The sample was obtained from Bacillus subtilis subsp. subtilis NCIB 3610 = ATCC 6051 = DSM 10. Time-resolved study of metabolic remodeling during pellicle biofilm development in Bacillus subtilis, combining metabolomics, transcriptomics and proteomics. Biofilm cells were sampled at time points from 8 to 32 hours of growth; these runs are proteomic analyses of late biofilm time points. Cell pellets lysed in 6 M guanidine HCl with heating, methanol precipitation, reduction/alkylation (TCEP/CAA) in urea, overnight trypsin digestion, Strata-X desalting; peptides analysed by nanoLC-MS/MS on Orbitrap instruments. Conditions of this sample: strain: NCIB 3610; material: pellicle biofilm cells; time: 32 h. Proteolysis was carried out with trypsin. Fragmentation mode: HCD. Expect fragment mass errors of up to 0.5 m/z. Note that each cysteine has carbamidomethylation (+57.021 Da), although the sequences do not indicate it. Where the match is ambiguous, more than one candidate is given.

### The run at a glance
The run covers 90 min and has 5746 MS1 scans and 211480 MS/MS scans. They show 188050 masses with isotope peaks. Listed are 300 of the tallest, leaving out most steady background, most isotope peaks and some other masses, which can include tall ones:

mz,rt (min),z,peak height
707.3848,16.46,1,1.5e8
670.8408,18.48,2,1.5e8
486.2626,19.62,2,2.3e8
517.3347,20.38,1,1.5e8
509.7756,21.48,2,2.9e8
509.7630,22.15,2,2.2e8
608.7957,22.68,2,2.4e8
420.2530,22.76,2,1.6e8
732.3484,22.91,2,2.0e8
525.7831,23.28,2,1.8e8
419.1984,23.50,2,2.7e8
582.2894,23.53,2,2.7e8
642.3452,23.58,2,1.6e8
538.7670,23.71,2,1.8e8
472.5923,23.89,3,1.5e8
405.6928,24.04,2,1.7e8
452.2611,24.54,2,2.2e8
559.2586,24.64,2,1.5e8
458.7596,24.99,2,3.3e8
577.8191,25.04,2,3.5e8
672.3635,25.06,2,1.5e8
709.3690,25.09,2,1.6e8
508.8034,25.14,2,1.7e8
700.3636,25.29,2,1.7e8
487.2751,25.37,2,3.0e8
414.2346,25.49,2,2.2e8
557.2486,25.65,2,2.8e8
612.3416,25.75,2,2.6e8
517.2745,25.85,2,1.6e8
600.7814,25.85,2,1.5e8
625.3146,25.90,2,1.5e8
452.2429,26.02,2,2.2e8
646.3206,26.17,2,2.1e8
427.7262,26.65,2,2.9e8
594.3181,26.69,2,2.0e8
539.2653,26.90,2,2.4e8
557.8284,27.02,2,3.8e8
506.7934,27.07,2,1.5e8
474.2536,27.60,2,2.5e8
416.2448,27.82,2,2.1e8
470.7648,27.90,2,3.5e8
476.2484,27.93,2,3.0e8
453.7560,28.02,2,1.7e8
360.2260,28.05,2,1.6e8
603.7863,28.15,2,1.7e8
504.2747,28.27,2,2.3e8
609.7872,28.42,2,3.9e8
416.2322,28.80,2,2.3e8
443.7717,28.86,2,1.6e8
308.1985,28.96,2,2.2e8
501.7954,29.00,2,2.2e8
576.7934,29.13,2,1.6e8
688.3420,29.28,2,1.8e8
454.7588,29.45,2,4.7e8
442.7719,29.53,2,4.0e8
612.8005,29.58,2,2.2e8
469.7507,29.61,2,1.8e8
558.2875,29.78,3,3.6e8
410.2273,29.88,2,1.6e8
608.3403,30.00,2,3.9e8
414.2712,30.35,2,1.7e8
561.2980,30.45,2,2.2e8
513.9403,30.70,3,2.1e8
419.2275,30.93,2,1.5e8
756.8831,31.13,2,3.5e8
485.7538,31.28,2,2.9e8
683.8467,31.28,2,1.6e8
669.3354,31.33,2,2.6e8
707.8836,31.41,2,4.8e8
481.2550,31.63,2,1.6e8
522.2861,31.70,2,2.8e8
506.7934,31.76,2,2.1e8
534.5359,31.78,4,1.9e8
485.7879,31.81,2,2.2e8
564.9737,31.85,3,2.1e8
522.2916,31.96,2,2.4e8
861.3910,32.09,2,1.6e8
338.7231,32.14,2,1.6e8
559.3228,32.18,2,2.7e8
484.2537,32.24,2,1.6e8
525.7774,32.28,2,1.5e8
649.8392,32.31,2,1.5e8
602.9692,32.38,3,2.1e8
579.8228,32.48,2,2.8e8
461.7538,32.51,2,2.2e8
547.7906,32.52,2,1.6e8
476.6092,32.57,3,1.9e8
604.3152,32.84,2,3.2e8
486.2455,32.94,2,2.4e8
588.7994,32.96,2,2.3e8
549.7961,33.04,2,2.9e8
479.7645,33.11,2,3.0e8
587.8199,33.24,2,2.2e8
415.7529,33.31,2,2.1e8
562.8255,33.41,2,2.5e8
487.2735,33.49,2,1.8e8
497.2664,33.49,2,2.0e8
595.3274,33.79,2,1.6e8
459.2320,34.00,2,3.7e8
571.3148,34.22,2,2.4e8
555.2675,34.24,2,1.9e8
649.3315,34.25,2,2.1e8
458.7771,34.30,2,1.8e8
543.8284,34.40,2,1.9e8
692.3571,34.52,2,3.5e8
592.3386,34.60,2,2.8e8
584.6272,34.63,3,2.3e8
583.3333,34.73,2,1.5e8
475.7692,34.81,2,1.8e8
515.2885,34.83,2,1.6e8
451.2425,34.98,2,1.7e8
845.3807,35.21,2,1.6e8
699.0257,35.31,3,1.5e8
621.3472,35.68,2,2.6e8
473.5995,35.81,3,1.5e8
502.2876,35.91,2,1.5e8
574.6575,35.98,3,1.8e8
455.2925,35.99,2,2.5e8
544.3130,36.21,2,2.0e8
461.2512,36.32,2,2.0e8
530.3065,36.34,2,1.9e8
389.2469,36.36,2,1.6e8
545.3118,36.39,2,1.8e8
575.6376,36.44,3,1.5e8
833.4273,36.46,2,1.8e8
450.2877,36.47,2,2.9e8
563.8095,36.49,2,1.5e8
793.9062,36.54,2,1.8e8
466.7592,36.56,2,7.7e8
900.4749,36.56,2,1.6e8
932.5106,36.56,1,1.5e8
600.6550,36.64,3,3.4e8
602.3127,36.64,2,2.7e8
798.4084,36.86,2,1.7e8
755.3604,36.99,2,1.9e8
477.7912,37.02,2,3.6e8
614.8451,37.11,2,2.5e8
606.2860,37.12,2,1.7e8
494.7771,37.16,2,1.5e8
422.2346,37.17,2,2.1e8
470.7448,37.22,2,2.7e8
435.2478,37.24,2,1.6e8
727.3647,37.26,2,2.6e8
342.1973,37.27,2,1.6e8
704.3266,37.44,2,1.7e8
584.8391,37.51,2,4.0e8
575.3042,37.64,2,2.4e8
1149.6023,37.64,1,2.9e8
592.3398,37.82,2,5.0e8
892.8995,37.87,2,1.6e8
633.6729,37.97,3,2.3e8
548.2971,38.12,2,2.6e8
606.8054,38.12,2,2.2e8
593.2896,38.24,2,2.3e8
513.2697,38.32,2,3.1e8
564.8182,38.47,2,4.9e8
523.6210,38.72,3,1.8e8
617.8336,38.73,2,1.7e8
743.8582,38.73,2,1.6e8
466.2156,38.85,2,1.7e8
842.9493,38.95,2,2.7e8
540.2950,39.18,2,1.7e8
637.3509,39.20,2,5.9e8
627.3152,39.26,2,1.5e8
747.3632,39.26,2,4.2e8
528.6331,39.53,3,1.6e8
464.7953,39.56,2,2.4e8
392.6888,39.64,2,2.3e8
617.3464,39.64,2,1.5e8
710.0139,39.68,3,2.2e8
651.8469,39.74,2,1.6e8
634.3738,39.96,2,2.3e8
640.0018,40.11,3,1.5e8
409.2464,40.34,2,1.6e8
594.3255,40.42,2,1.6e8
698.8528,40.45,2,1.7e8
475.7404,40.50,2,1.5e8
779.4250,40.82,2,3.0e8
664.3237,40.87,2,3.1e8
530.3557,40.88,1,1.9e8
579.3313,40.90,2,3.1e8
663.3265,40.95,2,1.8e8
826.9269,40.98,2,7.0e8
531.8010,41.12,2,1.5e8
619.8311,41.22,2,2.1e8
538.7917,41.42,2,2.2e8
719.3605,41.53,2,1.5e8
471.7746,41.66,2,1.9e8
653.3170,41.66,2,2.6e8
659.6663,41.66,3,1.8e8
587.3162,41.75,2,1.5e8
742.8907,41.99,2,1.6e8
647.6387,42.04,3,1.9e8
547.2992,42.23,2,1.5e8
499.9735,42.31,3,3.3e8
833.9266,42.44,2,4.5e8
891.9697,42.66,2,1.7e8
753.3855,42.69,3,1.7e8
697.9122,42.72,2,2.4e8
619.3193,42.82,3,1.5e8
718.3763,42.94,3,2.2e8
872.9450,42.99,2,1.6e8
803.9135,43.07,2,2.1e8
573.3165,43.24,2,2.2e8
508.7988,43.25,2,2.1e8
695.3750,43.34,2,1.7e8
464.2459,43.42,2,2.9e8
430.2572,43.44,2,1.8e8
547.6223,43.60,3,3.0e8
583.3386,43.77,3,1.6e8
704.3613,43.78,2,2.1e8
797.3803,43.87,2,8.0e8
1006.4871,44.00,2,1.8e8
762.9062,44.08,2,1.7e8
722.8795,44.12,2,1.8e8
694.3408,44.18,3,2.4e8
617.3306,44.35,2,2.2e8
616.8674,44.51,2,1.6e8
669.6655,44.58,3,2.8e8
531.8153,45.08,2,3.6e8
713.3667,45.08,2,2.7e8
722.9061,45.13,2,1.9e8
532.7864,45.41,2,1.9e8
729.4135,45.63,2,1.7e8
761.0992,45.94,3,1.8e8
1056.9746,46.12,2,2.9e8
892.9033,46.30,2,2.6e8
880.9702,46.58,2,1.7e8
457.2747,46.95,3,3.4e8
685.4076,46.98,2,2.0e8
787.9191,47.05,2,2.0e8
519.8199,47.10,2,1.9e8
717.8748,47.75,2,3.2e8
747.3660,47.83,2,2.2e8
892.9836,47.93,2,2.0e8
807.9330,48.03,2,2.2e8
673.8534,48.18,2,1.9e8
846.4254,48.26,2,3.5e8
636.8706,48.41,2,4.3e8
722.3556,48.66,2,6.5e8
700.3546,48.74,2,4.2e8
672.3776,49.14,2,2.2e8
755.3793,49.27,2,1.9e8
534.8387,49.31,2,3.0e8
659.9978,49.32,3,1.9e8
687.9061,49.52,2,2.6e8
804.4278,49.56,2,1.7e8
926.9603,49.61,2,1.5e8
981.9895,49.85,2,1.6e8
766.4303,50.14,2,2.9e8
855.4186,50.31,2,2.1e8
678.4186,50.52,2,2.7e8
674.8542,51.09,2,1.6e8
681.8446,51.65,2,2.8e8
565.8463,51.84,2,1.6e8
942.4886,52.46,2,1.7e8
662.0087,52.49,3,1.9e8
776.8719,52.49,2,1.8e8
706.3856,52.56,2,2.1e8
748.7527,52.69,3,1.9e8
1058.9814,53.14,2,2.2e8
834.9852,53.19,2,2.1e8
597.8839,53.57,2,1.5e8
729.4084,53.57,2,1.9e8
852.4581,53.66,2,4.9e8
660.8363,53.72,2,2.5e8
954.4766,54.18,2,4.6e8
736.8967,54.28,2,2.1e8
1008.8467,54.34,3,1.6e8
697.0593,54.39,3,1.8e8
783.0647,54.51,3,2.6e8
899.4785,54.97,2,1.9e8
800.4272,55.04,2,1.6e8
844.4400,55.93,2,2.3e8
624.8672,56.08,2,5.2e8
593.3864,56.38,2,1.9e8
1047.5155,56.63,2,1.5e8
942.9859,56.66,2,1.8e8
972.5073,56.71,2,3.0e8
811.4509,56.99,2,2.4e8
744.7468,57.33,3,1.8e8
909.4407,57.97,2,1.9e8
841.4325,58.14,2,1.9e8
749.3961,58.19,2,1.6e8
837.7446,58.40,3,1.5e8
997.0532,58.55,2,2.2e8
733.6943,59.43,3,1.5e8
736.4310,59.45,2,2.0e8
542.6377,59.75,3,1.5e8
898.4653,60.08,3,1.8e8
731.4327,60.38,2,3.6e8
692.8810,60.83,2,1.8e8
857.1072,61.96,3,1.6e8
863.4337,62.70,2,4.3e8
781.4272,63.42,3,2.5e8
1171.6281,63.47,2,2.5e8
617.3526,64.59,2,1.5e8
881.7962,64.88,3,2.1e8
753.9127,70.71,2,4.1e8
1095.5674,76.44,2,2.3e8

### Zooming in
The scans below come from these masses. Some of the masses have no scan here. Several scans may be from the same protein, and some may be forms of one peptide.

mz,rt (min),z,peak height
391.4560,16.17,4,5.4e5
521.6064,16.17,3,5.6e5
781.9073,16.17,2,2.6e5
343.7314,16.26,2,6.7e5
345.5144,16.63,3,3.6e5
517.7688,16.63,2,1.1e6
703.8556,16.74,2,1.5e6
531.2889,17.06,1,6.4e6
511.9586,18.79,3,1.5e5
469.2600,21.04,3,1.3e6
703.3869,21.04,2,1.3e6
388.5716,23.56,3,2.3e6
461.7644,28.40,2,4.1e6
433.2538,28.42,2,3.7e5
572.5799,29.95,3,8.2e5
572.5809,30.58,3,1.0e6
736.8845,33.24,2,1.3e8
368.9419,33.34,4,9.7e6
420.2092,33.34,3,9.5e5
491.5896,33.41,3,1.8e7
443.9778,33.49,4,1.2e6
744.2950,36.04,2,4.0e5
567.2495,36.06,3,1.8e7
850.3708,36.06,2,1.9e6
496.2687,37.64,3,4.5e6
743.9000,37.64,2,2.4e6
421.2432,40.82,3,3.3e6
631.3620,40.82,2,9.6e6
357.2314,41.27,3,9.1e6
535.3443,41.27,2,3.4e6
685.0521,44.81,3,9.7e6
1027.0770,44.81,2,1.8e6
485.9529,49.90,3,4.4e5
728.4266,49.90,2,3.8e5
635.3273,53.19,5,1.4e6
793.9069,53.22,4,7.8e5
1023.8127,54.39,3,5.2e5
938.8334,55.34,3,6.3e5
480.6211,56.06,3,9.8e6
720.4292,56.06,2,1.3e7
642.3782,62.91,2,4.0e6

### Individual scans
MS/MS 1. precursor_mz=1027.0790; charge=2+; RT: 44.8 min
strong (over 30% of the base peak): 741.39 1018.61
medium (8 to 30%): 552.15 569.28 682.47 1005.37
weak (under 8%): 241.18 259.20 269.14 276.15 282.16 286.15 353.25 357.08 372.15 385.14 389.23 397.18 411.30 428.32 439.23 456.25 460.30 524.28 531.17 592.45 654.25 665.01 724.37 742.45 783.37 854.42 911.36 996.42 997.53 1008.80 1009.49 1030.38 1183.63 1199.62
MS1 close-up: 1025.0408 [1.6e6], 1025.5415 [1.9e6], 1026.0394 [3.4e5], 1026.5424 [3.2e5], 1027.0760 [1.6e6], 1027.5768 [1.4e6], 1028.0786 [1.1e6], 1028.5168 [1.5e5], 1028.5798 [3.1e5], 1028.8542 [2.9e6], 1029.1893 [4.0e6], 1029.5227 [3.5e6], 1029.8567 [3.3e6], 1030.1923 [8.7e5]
Candidates:
* REVAIITAGSQGEPLAALTR - 99%
Marked peaks: y2-NH3 at 259.20 | b2-NH3 at 269.14 | y2 at 276.15 | b2 at 286.15 | y3-NH3 at 372.15 | b3 at 385.14 | y3 at 389.23 | a4 at 428.32 | b4-NH3 at 439.23 | b4 at 456.25 | y4 at 460.30 | y5 at 531.17 | b5-NH3 at 552.15 | b5 at 569.28 | b6 at 682.47 | y7-NH3 at 724.37 | y7 at 741.39 | y7 13C at 742.45 | b7 at 783.37 | b8 at 854.42 | b12 at 1183.63 | y12 at 1199.62

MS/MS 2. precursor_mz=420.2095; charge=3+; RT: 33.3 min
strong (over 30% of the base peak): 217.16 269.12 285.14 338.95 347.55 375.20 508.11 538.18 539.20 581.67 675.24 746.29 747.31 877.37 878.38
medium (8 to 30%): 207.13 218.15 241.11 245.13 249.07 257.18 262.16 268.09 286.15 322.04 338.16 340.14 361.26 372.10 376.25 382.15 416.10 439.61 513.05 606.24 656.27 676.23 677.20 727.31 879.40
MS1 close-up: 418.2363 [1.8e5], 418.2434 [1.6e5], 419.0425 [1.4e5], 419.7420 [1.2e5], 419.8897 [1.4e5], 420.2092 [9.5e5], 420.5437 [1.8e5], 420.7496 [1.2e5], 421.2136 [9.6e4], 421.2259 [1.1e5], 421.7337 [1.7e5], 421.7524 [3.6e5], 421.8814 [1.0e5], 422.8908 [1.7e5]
Candidates:
* PFHMAHYISR - 99%
Marked peaks: a2 at 217.16 | b2 at 245.13 | b4++ at 257.18 | y2 at 262.16 | y5++ at 338.16 | y8+++ at 338.95 | b6++ at 361.26 | y3 at 375.20 | y3 13C at 376.25 | b3 at 382.15 | y7++ at 439.61 | y8++ at 508.11 | b4 at 513.05 | y4 at 538.18 | y4 13C at 539.20 | y9++ at 581.67 | y5 at 675.24 | y5 13C at 676.23 | y6 at 746.29 | y7 at 877.37

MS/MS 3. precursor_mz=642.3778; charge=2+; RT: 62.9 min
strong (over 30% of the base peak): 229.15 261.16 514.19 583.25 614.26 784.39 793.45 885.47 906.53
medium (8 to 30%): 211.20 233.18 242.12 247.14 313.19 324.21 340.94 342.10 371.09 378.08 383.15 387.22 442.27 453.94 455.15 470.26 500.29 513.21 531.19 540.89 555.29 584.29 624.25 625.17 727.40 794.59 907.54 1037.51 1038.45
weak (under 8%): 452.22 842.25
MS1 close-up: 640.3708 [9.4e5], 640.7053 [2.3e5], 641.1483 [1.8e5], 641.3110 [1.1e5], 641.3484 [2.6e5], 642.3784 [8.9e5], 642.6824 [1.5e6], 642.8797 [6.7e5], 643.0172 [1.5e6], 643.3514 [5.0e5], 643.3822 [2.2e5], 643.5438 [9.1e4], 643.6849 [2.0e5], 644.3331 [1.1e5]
Candidates:
* KPMIIPIIMEV - 99%
Marked peaks: y2 at 247.14 | y3 at 378.08 | a4 at 442.27 | b4-H2O at 452.22 | b8++ at 453.94 | b4 at 470.26 | a5 at 555.29 | b5 at 583.25 | b5 13C at 584.29 | b7 at 793.45 | b7 13C at 794.59 | b8 at 906.53 | b8 13C at 907.54 | b9 at 1037.51 | b9 13C at 1038.45

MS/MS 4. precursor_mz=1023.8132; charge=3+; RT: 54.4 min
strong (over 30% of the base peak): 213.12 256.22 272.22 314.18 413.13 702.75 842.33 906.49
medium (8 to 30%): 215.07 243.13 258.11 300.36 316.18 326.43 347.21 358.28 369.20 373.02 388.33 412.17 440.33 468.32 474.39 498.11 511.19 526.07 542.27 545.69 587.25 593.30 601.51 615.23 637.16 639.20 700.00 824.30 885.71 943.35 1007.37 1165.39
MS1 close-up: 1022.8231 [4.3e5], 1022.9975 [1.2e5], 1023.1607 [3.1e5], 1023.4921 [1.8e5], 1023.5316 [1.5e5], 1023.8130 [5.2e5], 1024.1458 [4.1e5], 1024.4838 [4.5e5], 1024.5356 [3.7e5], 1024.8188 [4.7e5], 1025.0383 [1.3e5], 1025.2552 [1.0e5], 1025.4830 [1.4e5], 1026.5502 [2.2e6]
Candidates:
* AELEGDIFAPSAIAFDEQSATPVEM(ox)SAEK - 60%
* another sequence or form - 40%
Marked peaks: y2-H2O at 258.11 | b3 at 314.18 | y3 at 347.21 | a6 at 587.25 | b12++ at 601.51 | b6 at 615.23 | b16++ at 824.30 | y8 at 906.49 | y9 at 1007.37 | y11 at 1165.39

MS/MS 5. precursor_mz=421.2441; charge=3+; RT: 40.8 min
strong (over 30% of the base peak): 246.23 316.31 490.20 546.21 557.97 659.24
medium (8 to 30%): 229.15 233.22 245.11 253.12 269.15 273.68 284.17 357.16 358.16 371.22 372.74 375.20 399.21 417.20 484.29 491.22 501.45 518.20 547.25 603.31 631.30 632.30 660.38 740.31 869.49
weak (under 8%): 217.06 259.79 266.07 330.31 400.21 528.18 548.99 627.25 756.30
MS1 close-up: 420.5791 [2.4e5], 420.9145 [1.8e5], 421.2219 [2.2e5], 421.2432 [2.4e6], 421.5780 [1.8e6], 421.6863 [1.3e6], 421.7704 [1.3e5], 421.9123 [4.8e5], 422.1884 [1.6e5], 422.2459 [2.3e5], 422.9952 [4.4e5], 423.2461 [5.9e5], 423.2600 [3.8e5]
Candidates:
* FLREIIDEVK - 99%
Marked peaks: y2-NH3 at 229.15 | a2 at 233.22 | y2 at 246.23 | b4++ at 273.68 | b5++ at 330.31 | y3-H2O at 357.16 | y3 at 375.20 | b3-H2O at 399.21 | b3 at 417.20 | y4 at 490.20 | y4 13C at 491.22 | y8++ at 501.45 | b4-H2O at 528.18 | b4 at 546.21 | b4 13C at 547.25 | y9-H2O++ at 548.99 | y9++ at 557.97 | y5 at 603.31 | b5 at 659.24 | b5 13C at 660.38 | b7-H2O at 869.49

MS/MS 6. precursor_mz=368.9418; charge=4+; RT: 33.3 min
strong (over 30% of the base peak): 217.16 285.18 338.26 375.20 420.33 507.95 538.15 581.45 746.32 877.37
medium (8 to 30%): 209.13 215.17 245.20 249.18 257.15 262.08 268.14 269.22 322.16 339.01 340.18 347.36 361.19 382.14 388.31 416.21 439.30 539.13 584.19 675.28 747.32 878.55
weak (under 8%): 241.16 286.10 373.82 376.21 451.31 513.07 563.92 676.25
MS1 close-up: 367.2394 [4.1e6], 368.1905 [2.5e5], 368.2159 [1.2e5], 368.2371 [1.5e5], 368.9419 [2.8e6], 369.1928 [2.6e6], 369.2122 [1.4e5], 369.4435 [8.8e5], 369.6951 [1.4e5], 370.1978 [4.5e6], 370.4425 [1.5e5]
Compared with scan 2, the neutral mass is about 214.13 Da heavier. The two peak together, so the shorter may have broken off the longer in the ion source. Shared peaks include scan 2's y5, y5++, y6, y7, y7++, y8++, y8+++ and y9++.
Candidates:
* LTPFHMAHYISR - 99%
Marked peaks: b2 at 215.17 | y2 at 262.08 | y5++ at 338.26 | y8+++ at 339.01 | y6++ at 373.82 | y3 at 375.20 | y3 13C at 376.21 | y10+++ at 420.33 | y7++ at 439.30 | y8++ at 507.95 | y4 at 538.15 | y4 13C at 539.13 | y9++ at 581.45 | y5 at 675.28 | y5 13C at 676.25 | y6 at 746.32 | y6 13C at 747.32 | y7 at 877.37 | y7 13C at 878.55

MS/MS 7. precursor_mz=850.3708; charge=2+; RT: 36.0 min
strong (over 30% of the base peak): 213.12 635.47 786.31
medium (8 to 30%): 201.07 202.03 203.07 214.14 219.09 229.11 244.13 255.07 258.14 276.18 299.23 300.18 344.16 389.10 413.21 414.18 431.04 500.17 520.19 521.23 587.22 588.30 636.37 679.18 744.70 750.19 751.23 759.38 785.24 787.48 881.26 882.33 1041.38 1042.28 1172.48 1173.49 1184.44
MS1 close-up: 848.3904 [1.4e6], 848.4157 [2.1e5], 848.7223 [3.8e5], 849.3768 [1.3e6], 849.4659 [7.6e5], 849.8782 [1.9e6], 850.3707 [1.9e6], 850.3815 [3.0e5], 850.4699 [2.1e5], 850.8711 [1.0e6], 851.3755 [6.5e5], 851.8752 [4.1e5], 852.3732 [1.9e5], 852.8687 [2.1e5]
Candidates:
* IVMSPMCMYSSHEK - 99%
Marked peaks: b2 at 213.12 | y2-H2O at 258.14 | y2 at 276.18 | b3 at 344.16 | y3 or b4-H2O at 413.21 | b4 at 431.04 | y4 at 500.17 | y8++ at 521.23 | y5 at 587.22 | y10++ at 635.47 | y6 at 750.19 | y7 at 881.26 | y8 at 1041.38 | y9 at 1172.48

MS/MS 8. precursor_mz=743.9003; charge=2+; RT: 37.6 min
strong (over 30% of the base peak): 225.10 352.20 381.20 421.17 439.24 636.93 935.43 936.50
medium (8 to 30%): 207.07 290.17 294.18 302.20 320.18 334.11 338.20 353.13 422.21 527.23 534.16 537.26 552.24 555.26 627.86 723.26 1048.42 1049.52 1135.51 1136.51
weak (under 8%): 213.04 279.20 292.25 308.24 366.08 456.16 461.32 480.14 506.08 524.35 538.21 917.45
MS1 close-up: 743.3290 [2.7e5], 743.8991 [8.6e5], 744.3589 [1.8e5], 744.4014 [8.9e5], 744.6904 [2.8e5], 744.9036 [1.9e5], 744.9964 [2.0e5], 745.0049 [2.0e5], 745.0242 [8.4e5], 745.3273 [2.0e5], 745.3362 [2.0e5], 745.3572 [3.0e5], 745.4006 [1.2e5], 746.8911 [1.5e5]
Candidates:
* TIHSIPDSVGVSFK - 99%
Marked peaks: y2 at 294.18 | b3-H2O at 334.11 | b3 at 352.20 | b3 13C at 353.13 | y3 at 381.20 | b4-H2O at 421.17 | b4-H2O 13C at 422.21 | b4 at 439.24 | y4 at 480.14 | a5 at 524.35 | b5-H2O at 534.16 | y5 at 537.26 | y5 13C at 538.21 | b5 at 552.24 | y12-H2O++ at 627.86 | y12++ at 636.93 | y7 at 723.26 | y9-H2O at 917.45 | y9 at 935.43 | y9 13C at 936.50 | y10 at 1048.42 | y10 13C at 1049.52 | y11 at 1135.51 | y11 13C at 1136.51

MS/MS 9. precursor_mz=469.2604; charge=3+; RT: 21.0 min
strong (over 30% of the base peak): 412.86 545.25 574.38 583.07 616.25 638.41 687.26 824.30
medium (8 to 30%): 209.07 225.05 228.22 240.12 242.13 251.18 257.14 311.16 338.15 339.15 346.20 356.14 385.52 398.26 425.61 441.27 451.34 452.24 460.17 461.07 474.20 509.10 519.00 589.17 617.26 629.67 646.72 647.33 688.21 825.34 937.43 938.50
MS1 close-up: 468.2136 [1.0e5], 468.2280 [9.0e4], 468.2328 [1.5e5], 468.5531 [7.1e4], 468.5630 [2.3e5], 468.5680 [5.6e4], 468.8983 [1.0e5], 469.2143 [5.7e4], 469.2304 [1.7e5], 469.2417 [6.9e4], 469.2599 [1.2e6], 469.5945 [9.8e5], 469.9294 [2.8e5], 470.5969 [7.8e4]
Candidates:
* IQQVIHAAAQNGR - 99%
Marked peaks: b2-NH3 at 225.05 | b2 at 242.13 | y3 at 346.20 | y8++ at 412.86 | a4 at 441.27 | y4 at 474.20 | y10++ at 519.00 | y5 at 545.25 | y11++ at 583.07 | y6 or b12++ at 616.25 | y12++ at 646.72 | y7 at 687.26 | y7 13C at 688.21 | y8 at 824.30 | y8 13C at 825.34 | y9 at 937.43 | y9 13C at 938.50

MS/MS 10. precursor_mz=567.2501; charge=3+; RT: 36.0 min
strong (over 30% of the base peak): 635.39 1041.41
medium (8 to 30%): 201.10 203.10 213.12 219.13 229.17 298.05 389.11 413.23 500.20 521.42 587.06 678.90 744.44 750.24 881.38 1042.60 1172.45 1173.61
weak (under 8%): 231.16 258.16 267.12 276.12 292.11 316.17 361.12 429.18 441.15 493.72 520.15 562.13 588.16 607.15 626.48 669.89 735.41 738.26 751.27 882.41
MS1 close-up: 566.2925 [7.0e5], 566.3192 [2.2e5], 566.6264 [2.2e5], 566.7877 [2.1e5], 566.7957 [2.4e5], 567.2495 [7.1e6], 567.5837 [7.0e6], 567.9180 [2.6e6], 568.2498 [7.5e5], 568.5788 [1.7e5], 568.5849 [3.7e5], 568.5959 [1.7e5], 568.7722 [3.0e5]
The same neutral mass as scan 7, in a different charge state and at about the same time. The peaks in common include scan 7's y2, y4, y6, y7, y8, y8++, y9 and y10++.
Candidates:
* IVMSPMCMYSSHEK - 99%
Marked peaks: b2 at 213.12 | y2-H2O at 258.16 | y2 at 276.12 | a3 at 316.17 | y3 at 413.23 | y7++ at 441.15 | y4 at 500.20 | y8++ at 521.42 | y9++ or y5 at 587.06 | y10++ at 635.39 | y11-H2O++ at 669.89 | y11++ at 678.90 | y12-H2O++ at 735.41 | y12++ at 744.44 | y6 at 750.24 | y6 13C at 751.27 | y7 at 881.38 | y7 13C at 882.41 | y8 at 1041.41 | y8 13C at 1042.60 | y9 at 1172.45 | y9 13C at 1173.61

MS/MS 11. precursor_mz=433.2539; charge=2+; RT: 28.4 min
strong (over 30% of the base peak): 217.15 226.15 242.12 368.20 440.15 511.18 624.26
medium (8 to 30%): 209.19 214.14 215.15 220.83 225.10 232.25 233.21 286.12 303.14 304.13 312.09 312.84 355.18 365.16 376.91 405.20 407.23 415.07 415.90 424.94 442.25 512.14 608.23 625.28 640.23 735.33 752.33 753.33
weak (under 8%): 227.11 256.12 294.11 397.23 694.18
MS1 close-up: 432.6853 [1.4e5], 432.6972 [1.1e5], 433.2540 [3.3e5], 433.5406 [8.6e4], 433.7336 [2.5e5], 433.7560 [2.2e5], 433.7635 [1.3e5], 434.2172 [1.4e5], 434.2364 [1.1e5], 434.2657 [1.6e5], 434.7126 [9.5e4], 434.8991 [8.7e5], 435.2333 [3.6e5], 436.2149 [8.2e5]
Candidates:
* IQLAHAGR - 99%
Marked peaks: a2 at 214.14 | y4++ at 220.83 | b2-NH3 at 225.10 | b2 at 242.12 | y5++ at 256.12 | y3-NH3 at 286.12 | y3 at 303.14 | y6++ at 312.84 | b3 at 355.18 | y7++ at 376.91 | y4 at 440.15 | y5 at 511.18 | y5 13C at 512.14 | y6 at 624.26 | y6 13C at 625.28 | y7-NH3 at 735.33 | y7 at 752.33 | y7 13C at 753.33

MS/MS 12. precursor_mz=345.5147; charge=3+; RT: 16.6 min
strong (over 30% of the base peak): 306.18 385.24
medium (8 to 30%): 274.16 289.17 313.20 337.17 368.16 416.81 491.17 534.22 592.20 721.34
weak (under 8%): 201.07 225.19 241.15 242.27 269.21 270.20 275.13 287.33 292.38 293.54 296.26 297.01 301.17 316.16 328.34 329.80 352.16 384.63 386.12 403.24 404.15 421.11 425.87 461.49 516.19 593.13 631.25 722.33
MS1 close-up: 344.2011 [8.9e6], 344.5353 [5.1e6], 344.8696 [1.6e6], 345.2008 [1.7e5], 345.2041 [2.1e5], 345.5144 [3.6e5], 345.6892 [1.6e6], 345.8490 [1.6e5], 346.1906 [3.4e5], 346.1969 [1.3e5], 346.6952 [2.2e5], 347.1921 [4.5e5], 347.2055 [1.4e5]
Candidates:
* IAEETGMKR - 90%
Marked peaks: y7-H2O++ at 416.81 | y7++ at 425.87 | y4 at 491.17 | y5 at 592.20 | y5 13C at 593.13 | y6 at 721.34 | y6 13C at 722.33

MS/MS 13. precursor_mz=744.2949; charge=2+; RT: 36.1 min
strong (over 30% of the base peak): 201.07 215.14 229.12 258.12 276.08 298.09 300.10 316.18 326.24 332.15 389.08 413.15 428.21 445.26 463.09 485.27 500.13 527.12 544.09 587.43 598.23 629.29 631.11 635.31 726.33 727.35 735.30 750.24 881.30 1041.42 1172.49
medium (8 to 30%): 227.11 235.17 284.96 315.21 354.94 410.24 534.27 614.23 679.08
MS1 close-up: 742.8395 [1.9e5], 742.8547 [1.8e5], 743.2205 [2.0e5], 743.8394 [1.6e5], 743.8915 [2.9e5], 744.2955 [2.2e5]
Compared with scan 7, the neutral mass is about 212.15 Da lighter. The two peak together, so the shorter may have broken off the longer in the ion source. Recurring here: that scan's y2, y4, y5, y6, y7, y8, y9 and y10++.
Candidates:
* MSPMCMYSSHEK - 99%
Marked peaks: b2-H2O at 201.07 | y2 at 276.08 | b3-H2O at 298.09 | b3 at 316.18 | y3 at 413.15 | y4 at 500.13 | y5 at 587.43 | y10++ at 635.31 | y11++ at 679.08 | precursor-H2O++ at 735.30 | y6 at 750.24 | y7 at 881.30 | y8 at 1041.42 | y9 at 1172.49

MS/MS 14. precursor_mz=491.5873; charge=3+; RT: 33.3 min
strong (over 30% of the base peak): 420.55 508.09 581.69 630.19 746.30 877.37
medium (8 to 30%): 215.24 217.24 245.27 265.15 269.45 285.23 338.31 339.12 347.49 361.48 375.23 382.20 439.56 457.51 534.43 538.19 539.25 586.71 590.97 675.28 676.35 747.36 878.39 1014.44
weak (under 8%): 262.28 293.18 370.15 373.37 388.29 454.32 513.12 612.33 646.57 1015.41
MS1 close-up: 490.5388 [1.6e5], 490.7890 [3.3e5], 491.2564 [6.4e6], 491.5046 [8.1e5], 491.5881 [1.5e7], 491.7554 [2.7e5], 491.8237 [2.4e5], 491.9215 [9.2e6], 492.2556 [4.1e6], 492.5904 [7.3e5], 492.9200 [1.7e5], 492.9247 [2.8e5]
The same neutral mass as scan 6, at another charge and at about the same time. Recurring here: scan 6's y5++, y6, y7, y7++, y8++, y8+++, y9++ and y10+++.
Candidates:
* LTPFHMAHYISR - 99%
Marked peaks: y2 at 262.28 | y7+++ at 293.18 | y5++ at 338.31 | y8+++ at 339.12 | y3 at 375.23 | y10+++ at 420.55 | y7++ at 439.56 | y8++ at 508.09 | y4 at 538.19 | y4 13C at 539.25 | y9++ at 581.69 | y10++ at 630.19 | y5 at 675.28 | y5 13C at 676.35 | y6 at 746.30 | y6 13C at 747.36 | y7 at 877.37 | y7 13C at 878.39 | y8 at 1014.44

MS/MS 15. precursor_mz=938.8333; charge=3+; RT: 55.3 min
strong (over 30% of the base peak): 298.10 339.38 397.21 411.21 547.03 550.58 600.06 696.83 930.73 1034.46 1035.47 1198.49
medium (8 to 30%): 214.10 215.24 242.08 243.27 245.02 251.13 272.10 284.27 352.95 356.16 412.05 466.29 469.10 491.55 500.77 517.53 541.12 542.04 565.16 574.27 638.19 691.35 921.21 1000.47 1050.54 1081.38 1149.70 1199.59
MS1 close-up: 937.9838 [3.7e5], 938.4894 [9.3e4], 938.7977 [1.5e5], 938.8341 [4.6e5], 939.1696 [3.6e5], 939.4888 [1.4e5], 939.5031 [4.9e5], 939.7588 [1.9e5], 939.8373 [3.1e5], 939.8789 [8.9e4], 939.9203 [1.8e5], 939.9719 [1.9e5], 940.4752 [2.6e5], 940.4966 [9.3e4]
Candidates:
* QLNIEEGDTVVIASTPIPGQELIYSK - 90%
Marked peaks: a2 at 214.10 | b2 at 242.08 | b3 at 356.16 | y3 at 397.21 | b4 or y8++ at 469.10 | b9++ at 500.77 | y10++ at 574.27 | b18-H2O++ at 930.73 | b9 at 1000.47 | y9 at 1034.46 | y9 13C at 1035.47 | b10-H2O at 1081.38 | b11 at 1198.49 | b11 13C at 1199.59

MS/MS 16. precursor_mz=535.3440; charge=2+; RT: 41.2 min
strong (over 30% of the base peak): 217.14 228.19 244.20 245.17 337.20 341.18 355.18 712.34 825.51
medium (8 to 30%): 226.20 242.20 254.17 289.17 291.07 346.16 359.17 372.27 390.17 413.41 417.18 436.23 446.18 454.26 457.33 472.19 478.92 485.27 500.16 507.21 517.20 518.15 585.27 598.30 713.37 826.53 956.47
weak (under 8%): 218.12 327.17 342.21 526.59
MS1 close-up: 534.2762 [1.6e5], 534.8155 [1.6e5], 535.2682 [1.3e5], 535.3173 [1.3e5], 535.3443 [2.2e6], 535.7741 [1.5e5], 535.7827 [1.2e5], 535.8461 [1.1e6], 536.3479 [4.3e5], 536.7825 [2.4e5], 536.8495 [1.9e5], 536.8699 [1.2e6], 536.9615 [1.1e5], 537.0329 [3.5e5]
Candidates:
* LMINLLKPK - 99%
Marked peaks: a2 at 217.14 | y2-H2O at 226.20 | y2 at 244.20 | b2 at 245.17 | y3-NH3 at 355.18 | y3 at 372.27 | y7++ at 413.41 | b4-H2O at 454.26 | b4 at 472.19 | y8++ at 478.92 | y4 at 485.27 | b5 at 585.27 | y5 at 598.30 | y6 at 712.34 | y6 13C at 713.37 | y7 at 825.51 | y8 at 956.47

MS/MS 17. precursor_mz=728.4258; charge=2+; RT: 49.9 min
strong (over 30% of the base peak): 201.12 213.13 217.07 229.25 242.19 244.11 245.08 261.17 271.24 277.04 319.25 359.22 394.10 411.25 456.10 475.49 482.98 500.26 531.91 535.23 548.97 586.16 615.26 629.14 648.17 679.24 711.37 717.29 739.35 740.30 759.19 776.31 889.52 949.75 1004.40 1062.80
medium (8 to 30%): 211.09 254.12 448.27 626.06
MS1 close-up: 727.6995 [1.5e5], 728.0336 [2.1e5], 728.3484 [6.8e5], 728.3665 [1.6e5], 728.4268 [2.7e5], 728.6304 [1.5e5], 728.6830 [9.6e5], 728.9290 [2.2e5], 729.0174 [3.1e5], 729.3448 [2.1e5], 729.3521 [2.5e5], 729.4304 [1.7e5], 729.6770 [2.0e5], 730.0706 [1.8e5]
Candidates:
* RKPMIIPIIM(ox)EV - 90%
Marked peaks: y3 at 394.10 | b5 at 626.06 | y6 at 717.29 | b6 at 739.35 | b6 13C at 740.30 | b8 at 949.75 | b9 at 1062.80

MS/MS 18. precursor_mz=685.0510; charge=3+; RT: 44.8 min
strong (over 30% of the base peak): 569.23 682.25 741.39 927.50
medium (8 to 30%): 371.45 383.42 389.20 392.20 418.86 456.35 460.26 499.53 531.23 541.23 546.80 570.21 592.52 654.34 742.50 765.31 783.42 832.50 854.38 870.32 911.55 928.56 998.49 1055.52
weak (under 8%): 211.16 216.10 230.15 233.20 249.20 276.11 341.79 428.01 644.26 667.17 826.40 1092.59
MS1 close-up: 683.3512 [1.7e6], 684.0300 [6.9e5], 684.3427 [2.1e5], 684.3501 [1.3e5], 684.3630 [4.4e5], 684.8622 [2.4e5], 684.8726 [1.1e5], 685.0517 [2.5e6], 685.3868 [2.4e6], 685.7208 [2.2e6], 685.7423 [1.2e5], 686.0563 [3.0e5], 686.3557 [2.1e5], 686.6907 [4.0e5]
The same neutral mass as scan 1, in a different charge state and at about the same time. Shared peaks include that scan's b6, b7, b8, y2, y3, y4, y5 and y7.
Candidates:
* REVAIITAGSQGEPLAALTR - 99%
Marked peaks: y2 at 276.11 | b6++ at 341.79 | y7++ at 371.45 | y3 at 389.20 | b7++ at 392.20 | b9++ at 456.35 | y4 at 460.26 | b10++ at 499.53 | y5 at 531.23 | b5 at 569.23 | b5 13C at 570.21 | b12++ at 592.52 | y6 at 644.26 | a6 at 654.34 | b6 at 682.25 | y7 at 741.39 | y7 13C at 742.50 | b7-H2O at 765.31 | b7 at 783.42 | b8 at 854.38 | y8 at 870.32 | b9 at 911.55 | y9 at 927.50 | y9 13C at 928.56 | b10 at 998.49 | y10 at 1055.52

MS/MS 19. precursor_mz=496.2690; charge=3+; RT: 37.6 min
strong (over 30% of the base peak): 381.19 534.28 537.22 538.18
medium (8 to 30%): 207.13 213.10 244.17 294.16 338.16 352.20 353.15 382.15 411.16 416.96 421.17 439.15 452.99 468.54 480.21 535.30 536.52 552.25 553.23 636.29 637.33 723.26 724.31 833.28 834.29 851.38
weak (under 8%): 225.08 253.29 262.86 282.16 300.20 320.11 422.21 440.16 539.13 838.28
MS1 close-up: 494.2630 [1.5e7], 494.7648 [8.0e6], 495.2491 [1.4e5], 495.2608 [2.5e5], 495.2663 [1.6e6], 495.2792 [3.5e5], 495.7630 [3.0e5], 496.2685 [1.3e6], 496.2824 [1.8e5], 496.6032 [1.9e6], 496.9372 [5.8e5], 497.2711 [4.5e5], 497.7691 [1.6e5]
The same neutral mass as scan 8, in a different charge state and at about the same time. The peaks in common include scan 8's b3, b4, b5, y2, y3, y4, y5 and y7.
Candidates:
* TIHSIPDSVGVSFK - 99%
Marked peaks: y2 at 294.16 | b3 at 352.20 | y3 at 381.19 | y3 13C at 382.15 | b4-H2O at 421.17 | b4-H2O 13C at 422.21 | b4 at 439.15 | b4 13C at 440.16 | y9++ at 468.54 | y4 at 480.21 | b5-H2O at 534.28 | b5-H2O 13C at 535.30 | y5 at 537.22 | y5 13C at 538.18 | b5 at 552.25 | b5 13C at 553.23 | y6 at 636.29 | y6 13C at 637.33 | y7 at 723.26 | y8 at 838.28 | b8 at 851.38

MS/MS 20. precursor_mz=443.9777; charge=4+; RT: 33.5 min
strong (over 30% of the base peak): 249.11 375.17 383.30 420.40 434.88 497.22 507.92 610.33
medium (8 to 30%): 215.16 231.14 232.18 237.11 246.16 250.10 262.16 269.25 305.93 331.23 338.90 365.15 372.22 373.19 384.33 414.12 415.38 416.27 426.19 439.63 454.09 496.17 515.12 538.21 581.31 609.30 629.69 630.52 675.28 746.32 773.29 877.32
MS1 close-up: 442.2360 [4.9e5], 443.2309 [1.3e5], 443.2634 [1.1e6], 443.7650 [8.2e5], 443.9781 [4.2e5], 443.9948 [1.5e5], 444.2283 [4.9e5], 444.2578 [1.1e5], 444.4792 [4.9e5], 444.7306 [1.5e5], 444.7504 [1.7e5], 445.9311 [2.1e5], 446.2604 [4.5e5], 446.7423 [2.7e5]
Compared with scan 14, the neutral mass is about 300.14 Da heavier. The peaks in common include scan 14's y3, y4, y5, y6, y7, y8++, y9++ and y10+++.
Candidates:
* DGKLTPFHMAHYISR - 99%
Marked peaks: y2 at 262.16 | y3 at 375.17 | b4 at 414.12 | y10+++ at 420.40 | y11+++ at 454.09 | b5-H2O at 497.22 | y8++ at 507.92 | b5 at 515.12 | y4 at 538.21 | y9++ at 581.31 | b11-H2O++ at 609.30 | y10++ at 629.69 | y5 at 675.28 | y6 at 746.32 | y7 at 877.32

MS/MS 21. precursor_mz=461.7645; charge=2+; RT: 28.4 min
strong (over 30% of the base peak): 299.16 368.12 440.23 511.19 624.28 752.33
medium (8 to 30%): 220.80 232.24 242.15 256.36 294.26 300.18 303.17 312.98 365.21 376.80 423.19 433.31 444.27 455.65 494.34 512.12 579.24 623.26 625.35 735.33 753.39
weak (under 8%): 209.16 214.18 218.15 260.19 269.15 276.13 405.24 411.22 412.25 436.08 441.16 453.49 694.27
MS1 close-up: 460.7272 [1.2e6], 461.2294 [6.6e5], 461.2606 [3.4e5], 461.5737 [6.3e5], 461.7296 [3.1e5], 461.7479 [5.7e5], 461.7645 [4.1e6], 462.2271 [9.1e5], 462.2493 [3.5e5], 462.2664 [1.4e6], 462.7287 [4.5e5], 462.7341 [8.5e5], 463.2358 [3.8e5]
Compared with scan 11, this peptide measures about 57.02 Da heavier. The two peak together, so the shorter may have broken off the longer in the ion source. Recurring here: that scan's y4, y4++, y5, y5++, y6, y6++, y7 and y7++. Shifted by that mass: that scan's b2 to 299.16 (b3 here), b3 to 412.25 (b4 here).
Candidates:
* GIQLAHAGR - 99%
Marked peaks: y2-H2O at 214.18 | y4++ at 220.80 | y2 at 232.24 | y5++ at 256.36 | b3 at 299.16 | y3 at 303.17 | y6++ at 312.98 | y7++ at 376.80 | b4 at 412.25 | y4-NH3 at 423.19 | y8++ at 433.31 | y4 at 440.23 | y4 13C at 441.16 | y5 at 511.19 | y5 13C at 512.12 | y6 at 624.28 | y6 13C at 625.35 | y7-NH3 at 735.33 | y7 at 752.33 | y7 13C at 753.39

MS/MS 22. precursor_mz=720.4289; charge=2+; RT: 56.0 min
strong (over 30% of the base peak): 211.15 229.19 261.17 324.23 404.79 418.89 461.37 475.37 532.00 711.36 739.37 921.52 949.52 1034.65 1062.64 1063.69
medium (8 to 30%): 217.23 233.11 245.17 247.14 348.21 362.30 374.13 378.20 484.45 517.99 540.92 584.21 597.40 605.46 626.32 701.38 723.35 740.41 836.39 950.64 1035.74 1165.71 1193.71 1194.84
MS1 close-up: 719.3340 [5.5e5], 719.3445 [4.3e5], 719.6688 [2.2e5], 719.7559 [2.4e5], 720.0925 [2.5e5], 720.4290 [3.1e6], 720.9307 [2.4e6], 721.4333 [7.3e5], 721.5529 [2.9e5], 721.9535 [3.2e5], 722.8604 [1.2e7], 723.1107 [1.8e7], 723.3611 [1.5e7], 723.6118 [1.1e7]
Against scan 17, this peptide measures about 15.99 Da lighter. Shared peaks include scan 17's b5, b6, b8 and b9. Moved by the same mass: that scan's y3 to 378.20, y6 to 701.38.
Candidates:
* RKPMIIPIIMEV - 99%
Marked peaks: y2 at 247.14 | y3 at 378.20 | b7++ at 418.89 | b8++ at 475.37 | b9++ at 532.00 | b10++ at 597.40 | b5 at 626.32 | y6 at 701.38 | precursor-H2O++ at 711.36 | b6 at 739.37 | b6 13C at 740.41 | b7 at 836.39 | b8 at 949.52 | b8 13C at 950.64 | b9 at 1062.64 | b9 13C at 1063.69 | a10 at 1165.71 | b10 at 1193.71 | b10 13C at 1194.84

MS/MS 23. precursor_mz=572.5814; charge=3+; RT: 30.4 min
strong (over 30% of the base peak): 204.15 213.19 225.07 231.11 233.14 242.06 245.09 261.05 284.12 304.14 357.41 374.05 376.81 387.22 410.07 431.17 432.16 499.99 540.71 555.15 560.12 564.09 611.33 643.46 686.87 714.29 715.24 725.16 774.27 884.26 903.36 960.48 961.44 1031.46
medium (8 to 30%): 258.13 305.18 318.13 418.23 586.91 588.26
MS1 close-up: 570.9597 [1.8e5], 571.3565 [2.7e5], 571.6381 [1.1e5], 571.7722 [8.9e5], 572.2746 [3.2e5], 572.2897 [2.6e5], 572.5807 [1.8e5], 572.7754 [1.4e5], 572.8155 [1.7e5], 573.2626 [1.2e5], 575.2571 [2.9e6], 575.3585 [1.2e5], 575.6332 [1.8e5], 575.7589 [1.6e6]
Relative to scan 10, this peptide measures about 15.99 Da heavier. The peaks in common include scan 10's b2 and y4. Shifted by that mass, divided by the ion's charge: scan 10's y10++ to 643.46, y11++ to 686.87.
Candidates:
* IVMSPM(ox)CMYSSHEK - 60%
* IVMSPMCM(ox)YSSHEK - 30%
The fragments leave the site open.
Marked peaks (top candidate): b2 at 213.19 | y2-H2O at 258.13 | b7++ at 418.23 | b4 at 431.17 | y4 at 499.99 | y10++ at 643.46 | y11++ at 686.87

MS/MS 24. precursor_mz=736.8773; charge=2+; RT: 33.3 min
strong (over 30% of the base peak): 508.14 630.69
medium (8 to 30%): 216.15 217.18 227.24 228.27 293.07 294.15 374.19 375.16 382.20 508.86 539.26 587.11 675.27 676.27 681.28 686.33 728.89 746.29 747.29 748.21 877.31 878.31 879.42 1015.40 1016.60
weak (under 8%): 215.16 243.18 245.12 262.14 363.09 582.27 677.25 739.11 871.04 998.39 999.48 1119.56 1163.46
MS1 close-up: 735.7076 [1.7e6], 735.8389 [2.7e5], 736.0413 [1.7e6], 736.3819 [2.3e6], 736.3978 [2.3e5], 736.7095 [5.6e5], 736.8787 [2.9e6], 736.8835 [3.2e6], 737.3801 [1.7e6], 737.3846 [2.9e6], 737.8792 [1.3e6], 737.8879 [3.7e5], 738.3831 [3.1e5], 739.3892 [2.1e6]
Same neutral mass as scan 14, in a different charge state and at about the same time. Shared peaks include that scan's y2, y3, y5, y6, y7 and y8++.
Candidates:
* LTPFHMAHYISR - 99%
Marked peaks: b2 at 215.16 | y2-NH3 at 245.12 | y2 at 262.14 | b3-H2O at 294.15 | y3 at 375.16 | y8++ at 508.14 | y5 at 675.27 | y6 at 746.29 | y7 at 877.31

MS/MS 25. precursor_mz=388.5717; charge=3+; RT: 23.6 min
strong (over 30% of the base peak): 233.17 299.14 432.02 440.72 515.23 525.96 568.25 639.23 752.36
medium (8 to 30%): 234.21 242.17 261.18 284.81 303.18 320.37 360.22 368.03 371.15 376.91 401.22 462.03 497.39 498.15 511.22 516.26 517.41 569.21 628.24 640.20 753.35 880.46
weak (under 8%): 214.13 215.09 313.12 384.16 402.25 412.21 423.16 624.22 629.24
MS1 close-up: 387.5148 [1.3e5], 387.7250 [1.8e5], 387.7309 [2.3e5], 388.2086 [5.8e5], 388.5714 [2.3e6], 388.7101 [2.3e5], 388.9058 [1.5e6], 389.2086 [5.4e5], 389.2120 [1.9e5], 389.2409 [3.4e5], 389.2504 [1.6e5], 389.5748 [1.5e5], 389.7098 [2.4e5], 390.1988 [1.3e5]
Relative to scan 21, the neutral mass is about 241.18 Da heavier. Moved by the same mass, divided by the ion's charge: scan 21's y5 to 752.36 (y7 here), y5++ to 376.91 (y7++ here), y7++ to 497.39 (y9++ here).
Candidates:
* IGIQLAHAGRK - 99%
Marked peaks: y6+++ at 214.13 | y5++ at 284.81 | b6++ at 299.14 | y2 at 303.18 | y6++ at 320.37 | y3 at 360.22 | y7++ at 376.91 | a4 at 384.16 | b4 at 412.21 | y8++ at 440.72 | y9++ at 497.39 | y10++ at 525.96 | y5 at 568.25 | y5 13C at 569.21 | y6 at 639.23 | y6 13C at 640.20 | y7 at 752.36 | y7 13C at 753.35 | y8 at 880.46

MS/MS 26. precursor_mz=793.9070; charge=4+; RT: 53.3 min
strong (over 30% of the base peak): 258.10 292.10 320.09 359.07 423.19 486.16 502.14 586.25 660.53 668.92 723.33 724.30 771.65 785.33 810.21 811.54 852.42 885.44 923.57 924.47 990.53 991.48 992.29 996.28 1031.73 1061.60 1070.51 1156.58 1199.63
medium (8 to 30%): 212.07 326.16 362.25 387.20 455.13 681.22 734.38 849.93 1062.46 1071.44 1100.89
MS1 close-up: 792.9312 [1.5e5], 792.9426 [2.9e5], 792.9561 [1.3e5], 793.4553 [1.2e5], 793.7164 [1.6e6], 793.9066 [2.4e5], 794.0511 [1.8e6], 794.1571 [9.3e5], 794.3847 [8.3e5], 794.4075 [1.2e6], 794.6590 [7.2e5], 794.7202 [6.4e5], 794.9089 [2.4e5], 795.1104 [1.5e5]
Candidates:
* EAGFDVIEIHAAHGYLIHEFLSPLSNHR - 99%
Marked peaks: b3 at 258.10 | y6++ at 362.25 | b4-H2O at 387.20 | b5-H2O at 502.14 | y11++ at 668.92 | y6 at 723.33 | y20+++ at 771.65 | b23+++ at 849.93 | y22+++ at 852.42 | y23+++ at 885.44 | y8 at 923.57 | y8 13C at 924.47 | y17++ at 996.28 | y18++ at 1031.73 | y9 at 1070.51 | y9 13C at 1071.44 | y20++ at 1156.58 | y10 at 1199.63

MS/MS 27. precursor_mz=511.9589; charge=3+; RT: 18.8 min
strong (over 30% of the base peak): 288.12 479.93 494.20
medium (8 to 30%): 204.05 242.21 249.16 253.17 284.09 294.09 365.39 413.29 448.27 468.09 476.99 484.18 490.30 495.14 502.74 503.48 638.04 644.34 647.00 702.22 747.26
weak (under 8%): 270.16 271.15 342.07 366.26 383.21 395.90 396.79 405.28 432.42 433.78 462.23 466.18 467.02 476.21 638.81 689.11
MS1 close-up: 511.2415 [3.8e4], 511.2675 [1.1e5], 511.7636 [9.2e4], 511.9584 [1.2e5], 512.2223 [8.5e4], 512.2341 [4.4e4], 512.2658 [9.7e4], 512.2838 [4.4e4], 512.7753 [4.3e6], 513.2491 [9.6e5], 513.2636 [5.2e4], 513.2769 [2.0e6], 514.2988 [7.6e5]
Candidates: none found

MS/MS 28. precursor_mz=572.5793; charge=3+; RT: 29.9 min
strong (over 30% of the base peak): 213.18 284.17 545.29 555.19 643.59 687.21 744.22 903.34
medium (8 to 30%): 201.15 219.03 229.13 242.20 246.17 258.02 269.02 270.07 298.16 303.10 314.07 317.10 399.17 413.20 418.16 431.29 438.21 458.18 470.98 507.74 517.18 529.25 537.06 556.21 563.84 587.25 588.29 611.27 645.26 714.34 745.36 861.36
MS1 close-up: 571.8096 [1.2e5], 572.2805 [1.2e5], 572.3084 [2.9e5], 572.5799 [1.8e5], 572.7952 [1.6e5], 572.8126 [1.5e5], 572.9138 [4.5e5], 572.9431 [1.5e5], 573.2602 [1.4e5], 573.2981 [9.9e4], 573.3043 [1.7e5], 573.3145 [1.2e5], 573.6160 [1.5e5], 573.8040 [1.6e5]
Relative to scan 10, this peptide measures about 15.99 Da heavier. Shared peaks include scan 10's b2 and y3. Shifted by that mass, divided by the ion's charge: scan 10's y8++ to 529.25, y10++ to 643.59, y11++ to 687.21.
Candidates:
* IVMSPMCM(ox)YSSHEK - 70%
* IVMSPM(ox)CMYSSHEK - 20%
The fragments leave the site open.
Marked peaks (top candidate): b2 at 213.18 | y3 at 413.20 | b4 at 431.29 | y8++ at 529.25 | y5 at 587.25 | y10++ at 643.59 | y11++ at 687.21

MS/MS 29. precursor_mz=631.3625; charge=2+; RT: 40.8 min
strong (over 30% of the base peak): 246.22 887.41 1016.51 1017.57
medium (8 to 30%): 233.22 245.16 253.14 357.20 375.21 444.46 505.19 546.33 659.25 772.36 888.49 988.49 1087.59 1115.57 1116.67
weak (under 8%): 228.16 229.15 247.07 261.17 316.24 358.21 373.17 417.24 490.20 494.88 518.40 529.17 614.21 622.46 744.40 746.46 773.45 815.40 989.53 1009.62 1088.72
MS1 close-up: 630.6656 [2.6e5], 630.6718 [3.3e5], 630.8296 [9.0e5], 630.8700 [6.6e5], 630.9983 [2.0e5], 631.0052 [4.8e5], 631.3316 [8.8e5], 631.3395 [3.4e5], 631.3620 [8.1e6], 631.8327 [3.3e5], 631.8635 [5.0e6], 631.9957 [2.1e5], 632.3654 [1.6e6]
The same neutral mass as scan 5, in a different charge state and at about the same time. The peaks in common include scan 5's b3, b4, b5, y2, y3 and y4.
Candidates:
* FLREIIDEVK - 99%
Marked peaks: y2-H2O at 228.16 | a2 at 233.22 | y2 at 246.22 | b2 at 261.17 | y3-H2O at 357.20 | y3 at 375.21 | b3 at 417.24 | b7++ at 444.46 | y4 at 490.20 | a4 at 518.40 | b4-NH3 at 529.17 | b4 at 546.33 | precursor-H2O++ at 622.46 | b5 at 659.25 | a6 at 744.40 | b6 at 772.36 | b6 13C at 773.45 | b7 at 887.41 | b7 13C at 888.49 | a8 at 988.49 | b8 at 1016.51 | b8 13C at 1017.57 | a9 at 1087.59 | b9 at 1115.57 | b9 13C at 1116.67

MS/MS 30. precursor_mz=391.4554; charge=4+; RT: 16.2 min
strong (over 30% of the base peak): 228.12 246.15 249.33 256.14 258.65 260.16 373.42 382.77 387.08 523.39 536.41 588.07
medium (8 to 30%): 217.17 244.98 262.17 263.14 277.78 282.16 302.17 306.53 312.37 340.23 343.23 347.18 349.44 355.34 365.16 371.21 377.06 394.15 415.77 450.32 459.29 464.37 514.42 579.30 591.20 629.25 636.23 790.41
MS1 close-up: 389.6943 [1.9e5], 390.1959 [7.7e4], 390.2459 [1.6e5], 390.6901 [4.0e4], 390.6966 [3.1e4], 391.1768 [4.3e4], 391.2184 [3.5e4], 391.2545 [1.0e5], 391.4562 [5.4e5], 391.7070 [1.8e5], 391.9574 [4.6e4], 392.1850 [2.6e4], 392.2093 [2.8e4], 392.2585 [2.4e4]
Candidates:
* RVHVSGHGSQEELK - 99%
Marked peaks: a2 at 228.12 | b2 at 256.14 | b7+++ at 258.65 | y2 at 260.16 | b8+++ at 277.78 | b10+++ at 349.44 | a3 at 365.16 | y3-H2O at 371.21 | b8++ at 415.77 | b9-H2O++ at 450.32 | b9++ at 459.29 | b10-H2O++ at 514.42 | b10++ at 523.39 | y10++ at 536.41 | b5 at 579.30 | b11++ at 588.07 | y5-NH3 at 629.25 | b6 at 636.23 | y7 at 790.41

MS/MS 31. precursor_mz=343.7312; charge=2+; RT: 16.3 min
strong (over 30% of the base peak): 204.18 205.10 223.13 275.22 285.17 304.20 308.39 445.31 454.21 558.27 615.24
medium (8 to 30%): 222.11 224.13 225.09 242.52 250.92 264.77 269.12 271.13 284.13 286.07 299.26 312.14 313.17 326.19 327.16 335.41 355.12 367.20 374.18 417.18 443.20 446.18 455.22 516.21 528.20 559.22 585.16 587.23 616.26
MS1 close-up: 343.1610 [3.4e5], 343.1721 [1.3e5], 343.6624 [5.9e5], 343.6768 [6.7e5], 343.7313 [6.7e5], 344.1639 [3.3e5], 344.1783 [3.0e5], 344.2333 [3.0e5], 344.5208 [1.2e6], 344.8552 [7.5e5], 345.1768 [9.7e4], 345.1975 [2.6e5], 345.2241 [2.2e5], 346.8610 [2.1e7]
Candidates:
* KIAVAGK - 99%
Marked peaks: y2 at 204.18 | y5++ at 223.13 | b2-NH3 at 225.09 | y3 at 275.22 | a3 at 285.17 | y4 at 374.18 | y5 at 445.31 | y5 13C at 446.18 | y6 at 558.27 | y6 13C at 559.22

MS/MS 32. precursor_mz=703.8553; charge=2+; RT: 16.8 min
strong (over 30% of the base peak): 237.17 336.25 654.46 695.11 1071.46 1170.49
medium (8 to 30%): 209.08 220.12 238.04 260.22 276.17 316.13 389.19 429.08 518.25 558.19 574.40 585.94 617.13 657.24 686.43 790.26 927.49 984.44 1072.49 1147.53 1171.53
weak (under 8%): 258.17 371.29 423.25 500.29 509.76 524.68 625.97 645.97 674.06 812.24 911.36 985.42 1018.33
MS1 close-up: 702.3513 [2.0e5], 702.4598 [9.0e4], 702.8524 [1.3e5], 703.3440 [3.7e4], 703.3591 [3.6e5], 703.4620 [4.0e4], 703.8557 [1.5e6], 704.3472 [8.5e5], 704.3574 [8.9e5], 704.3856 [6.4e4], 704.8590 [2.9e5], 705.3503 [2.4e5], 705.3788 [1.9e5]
Relative to scan 30, the neutral mass is about 156.10 Da lighter. The peaks in common include scan 30's y2 and y7. Shifted by that mass, divided by the ion's charge: that scan's b5 to 423.25 (b4 here), b11++ to 509.76 (b10++ here).
Candidates:
* VHVSGHGSQEELK - 99%
Marked peaks: a2 at 209.08 | b2-NH3 at 220.12 | b2 at 237.17 | y2 at 260.22 | b3 at 336.25 | y3-H2O at 371.29 | y3 at 389.19 | b4 at 423.25 | y4-H2O at 500.29 | b10++ at 509.76 | y4 at 518.25 | b11++ at 574.40 | y11++ at 585.94 | b6 at 617.13 | y12++ at 654.46 | precursor-H2O++ at 695.11 | y7 at 790.26 | y8 at 927.49 | y9 at 984.44 | y9 13C at 985.42 | b10 at 1018.33 | y10 at 1071.46 | y10 13C at 1072.49 | b11 at 1147.53 | y11 at 1170.49 | y11 13C at 1171.53

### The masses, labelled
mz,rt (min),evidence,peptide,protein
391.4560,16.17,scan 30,RVHVSGHGSQEELK,rnjB
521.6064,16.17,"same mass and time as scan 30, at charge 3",RVHVSGHGSQEELK,rnjB
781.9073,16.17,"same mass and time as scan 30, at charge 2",RVHVSGHGSQEELK,rnjB
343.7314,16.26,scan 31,KIAVAGK,rnjB
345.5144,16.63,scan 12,IAEETGMKR,rnjB
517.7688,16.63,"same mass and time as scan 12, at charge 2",IAEETGMKR,rnjB
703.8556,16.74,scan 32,VHVSGHGSQEELK,rnjB
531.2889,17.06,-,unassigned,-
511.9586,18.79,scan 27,unassigned,-
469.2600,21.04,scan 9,IQQVIHAAAQNGR,rnjB
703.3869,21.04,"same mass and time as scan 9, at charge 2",IQQVIHAAAQNGR,rnjB
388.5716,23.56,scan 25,IGIQLAHAGRK,namA
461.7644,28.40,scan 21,GIQLAHAGR,namA
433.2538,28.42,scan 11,IQLAHAGR,namA
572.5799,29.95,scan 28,IVMSPMCM(ox)YSSHEK (site uncertain),namA
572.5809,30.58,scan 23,IVMSPM(ox)CMYSSHEK (site uncertain),namA
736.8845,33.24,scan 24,LTPFHMAHYISR,namA
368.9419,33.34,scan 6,LTPFHMAHYISR,namA
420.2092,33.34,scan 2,PFHMAHYISR,namA
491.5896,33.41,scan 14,LTPFHMAHYISR,namA
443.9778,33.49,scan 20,DGKLTPFHMAHYISR,namA
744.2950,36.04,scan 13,MSPMCMYSSHEK,namA
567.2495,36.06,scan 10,IVMSPMCMYSSHEK,namA
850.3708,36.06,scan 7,IVMSPMCMYSSHEK,namA
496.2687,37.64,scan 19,TIHSIPDSVGVSFK,rnjB
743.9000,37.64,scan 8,TIHSIPDSVGVSFK,rnjB
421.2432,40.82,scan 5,FLREIIDEVK,namA
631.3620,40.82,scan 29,FLREIIDEVK,namA
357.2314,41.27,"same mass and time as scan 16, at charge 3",LMINLLKPK,rnjB
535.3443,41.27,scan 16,LMINLLKPK,rnjB
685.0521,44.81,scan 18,REVAIITAGSQGEPLAALTR,rnjB
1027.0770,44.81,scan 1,REVAIITAGSQGEPLAALTR,rnjB
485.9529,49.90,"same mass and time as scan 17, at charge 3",RKPMIIPIIM(ox)EV,rnjB
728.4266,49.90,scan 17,RKPMIIPIIM(ox)EV,rnjB
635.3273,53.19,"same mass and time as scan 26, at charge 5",EAGFDVIEIHAAHGYLIHEFLSPLSNHR,namA
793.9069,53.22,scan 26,EAGFDVIEIHAAHGYLIHEFLSPLSNHR,namA
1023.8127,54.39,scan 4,AELEGDIFAPSAIAFDEQSATPVEM(ox)SAEK (uncertain),"namA, if the peptide is right"
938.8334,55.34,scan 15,QLNIEEGDTVVIASTPIPGQELIYSK,rnjB
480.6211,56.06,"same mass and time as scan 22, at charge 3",RKPMIIPIIMEV,rnjB
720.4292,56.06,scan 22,RKPMIIPIIMEV,rnjB
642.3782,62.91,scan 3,KPMIIPIIMEV,rnjB

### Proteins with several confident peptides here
- Scans 1, 3, 8, 9, 12, 15, 16, 17, 18, 19, 22, 30, 31 and 32: 11 peptides of Ribonuclease J2 (rnjB, O31760). These scans cover residues 140-153, 239-258, 292-311, 319-344, 362-384, 402-410 and 544-555 of its 555 residues.
- Scans 2, 5, 6, 7, 10, 11, 13, 14, 20, 21, 23, 24, 25, 26, 28 and 29: 10 peptides of NADPH dehydrogenase (namA, P54550). These scans cover residues 20-48, 99-109, 155-182 and 196-205 of its 338 residues. Scan 4 may belong here too.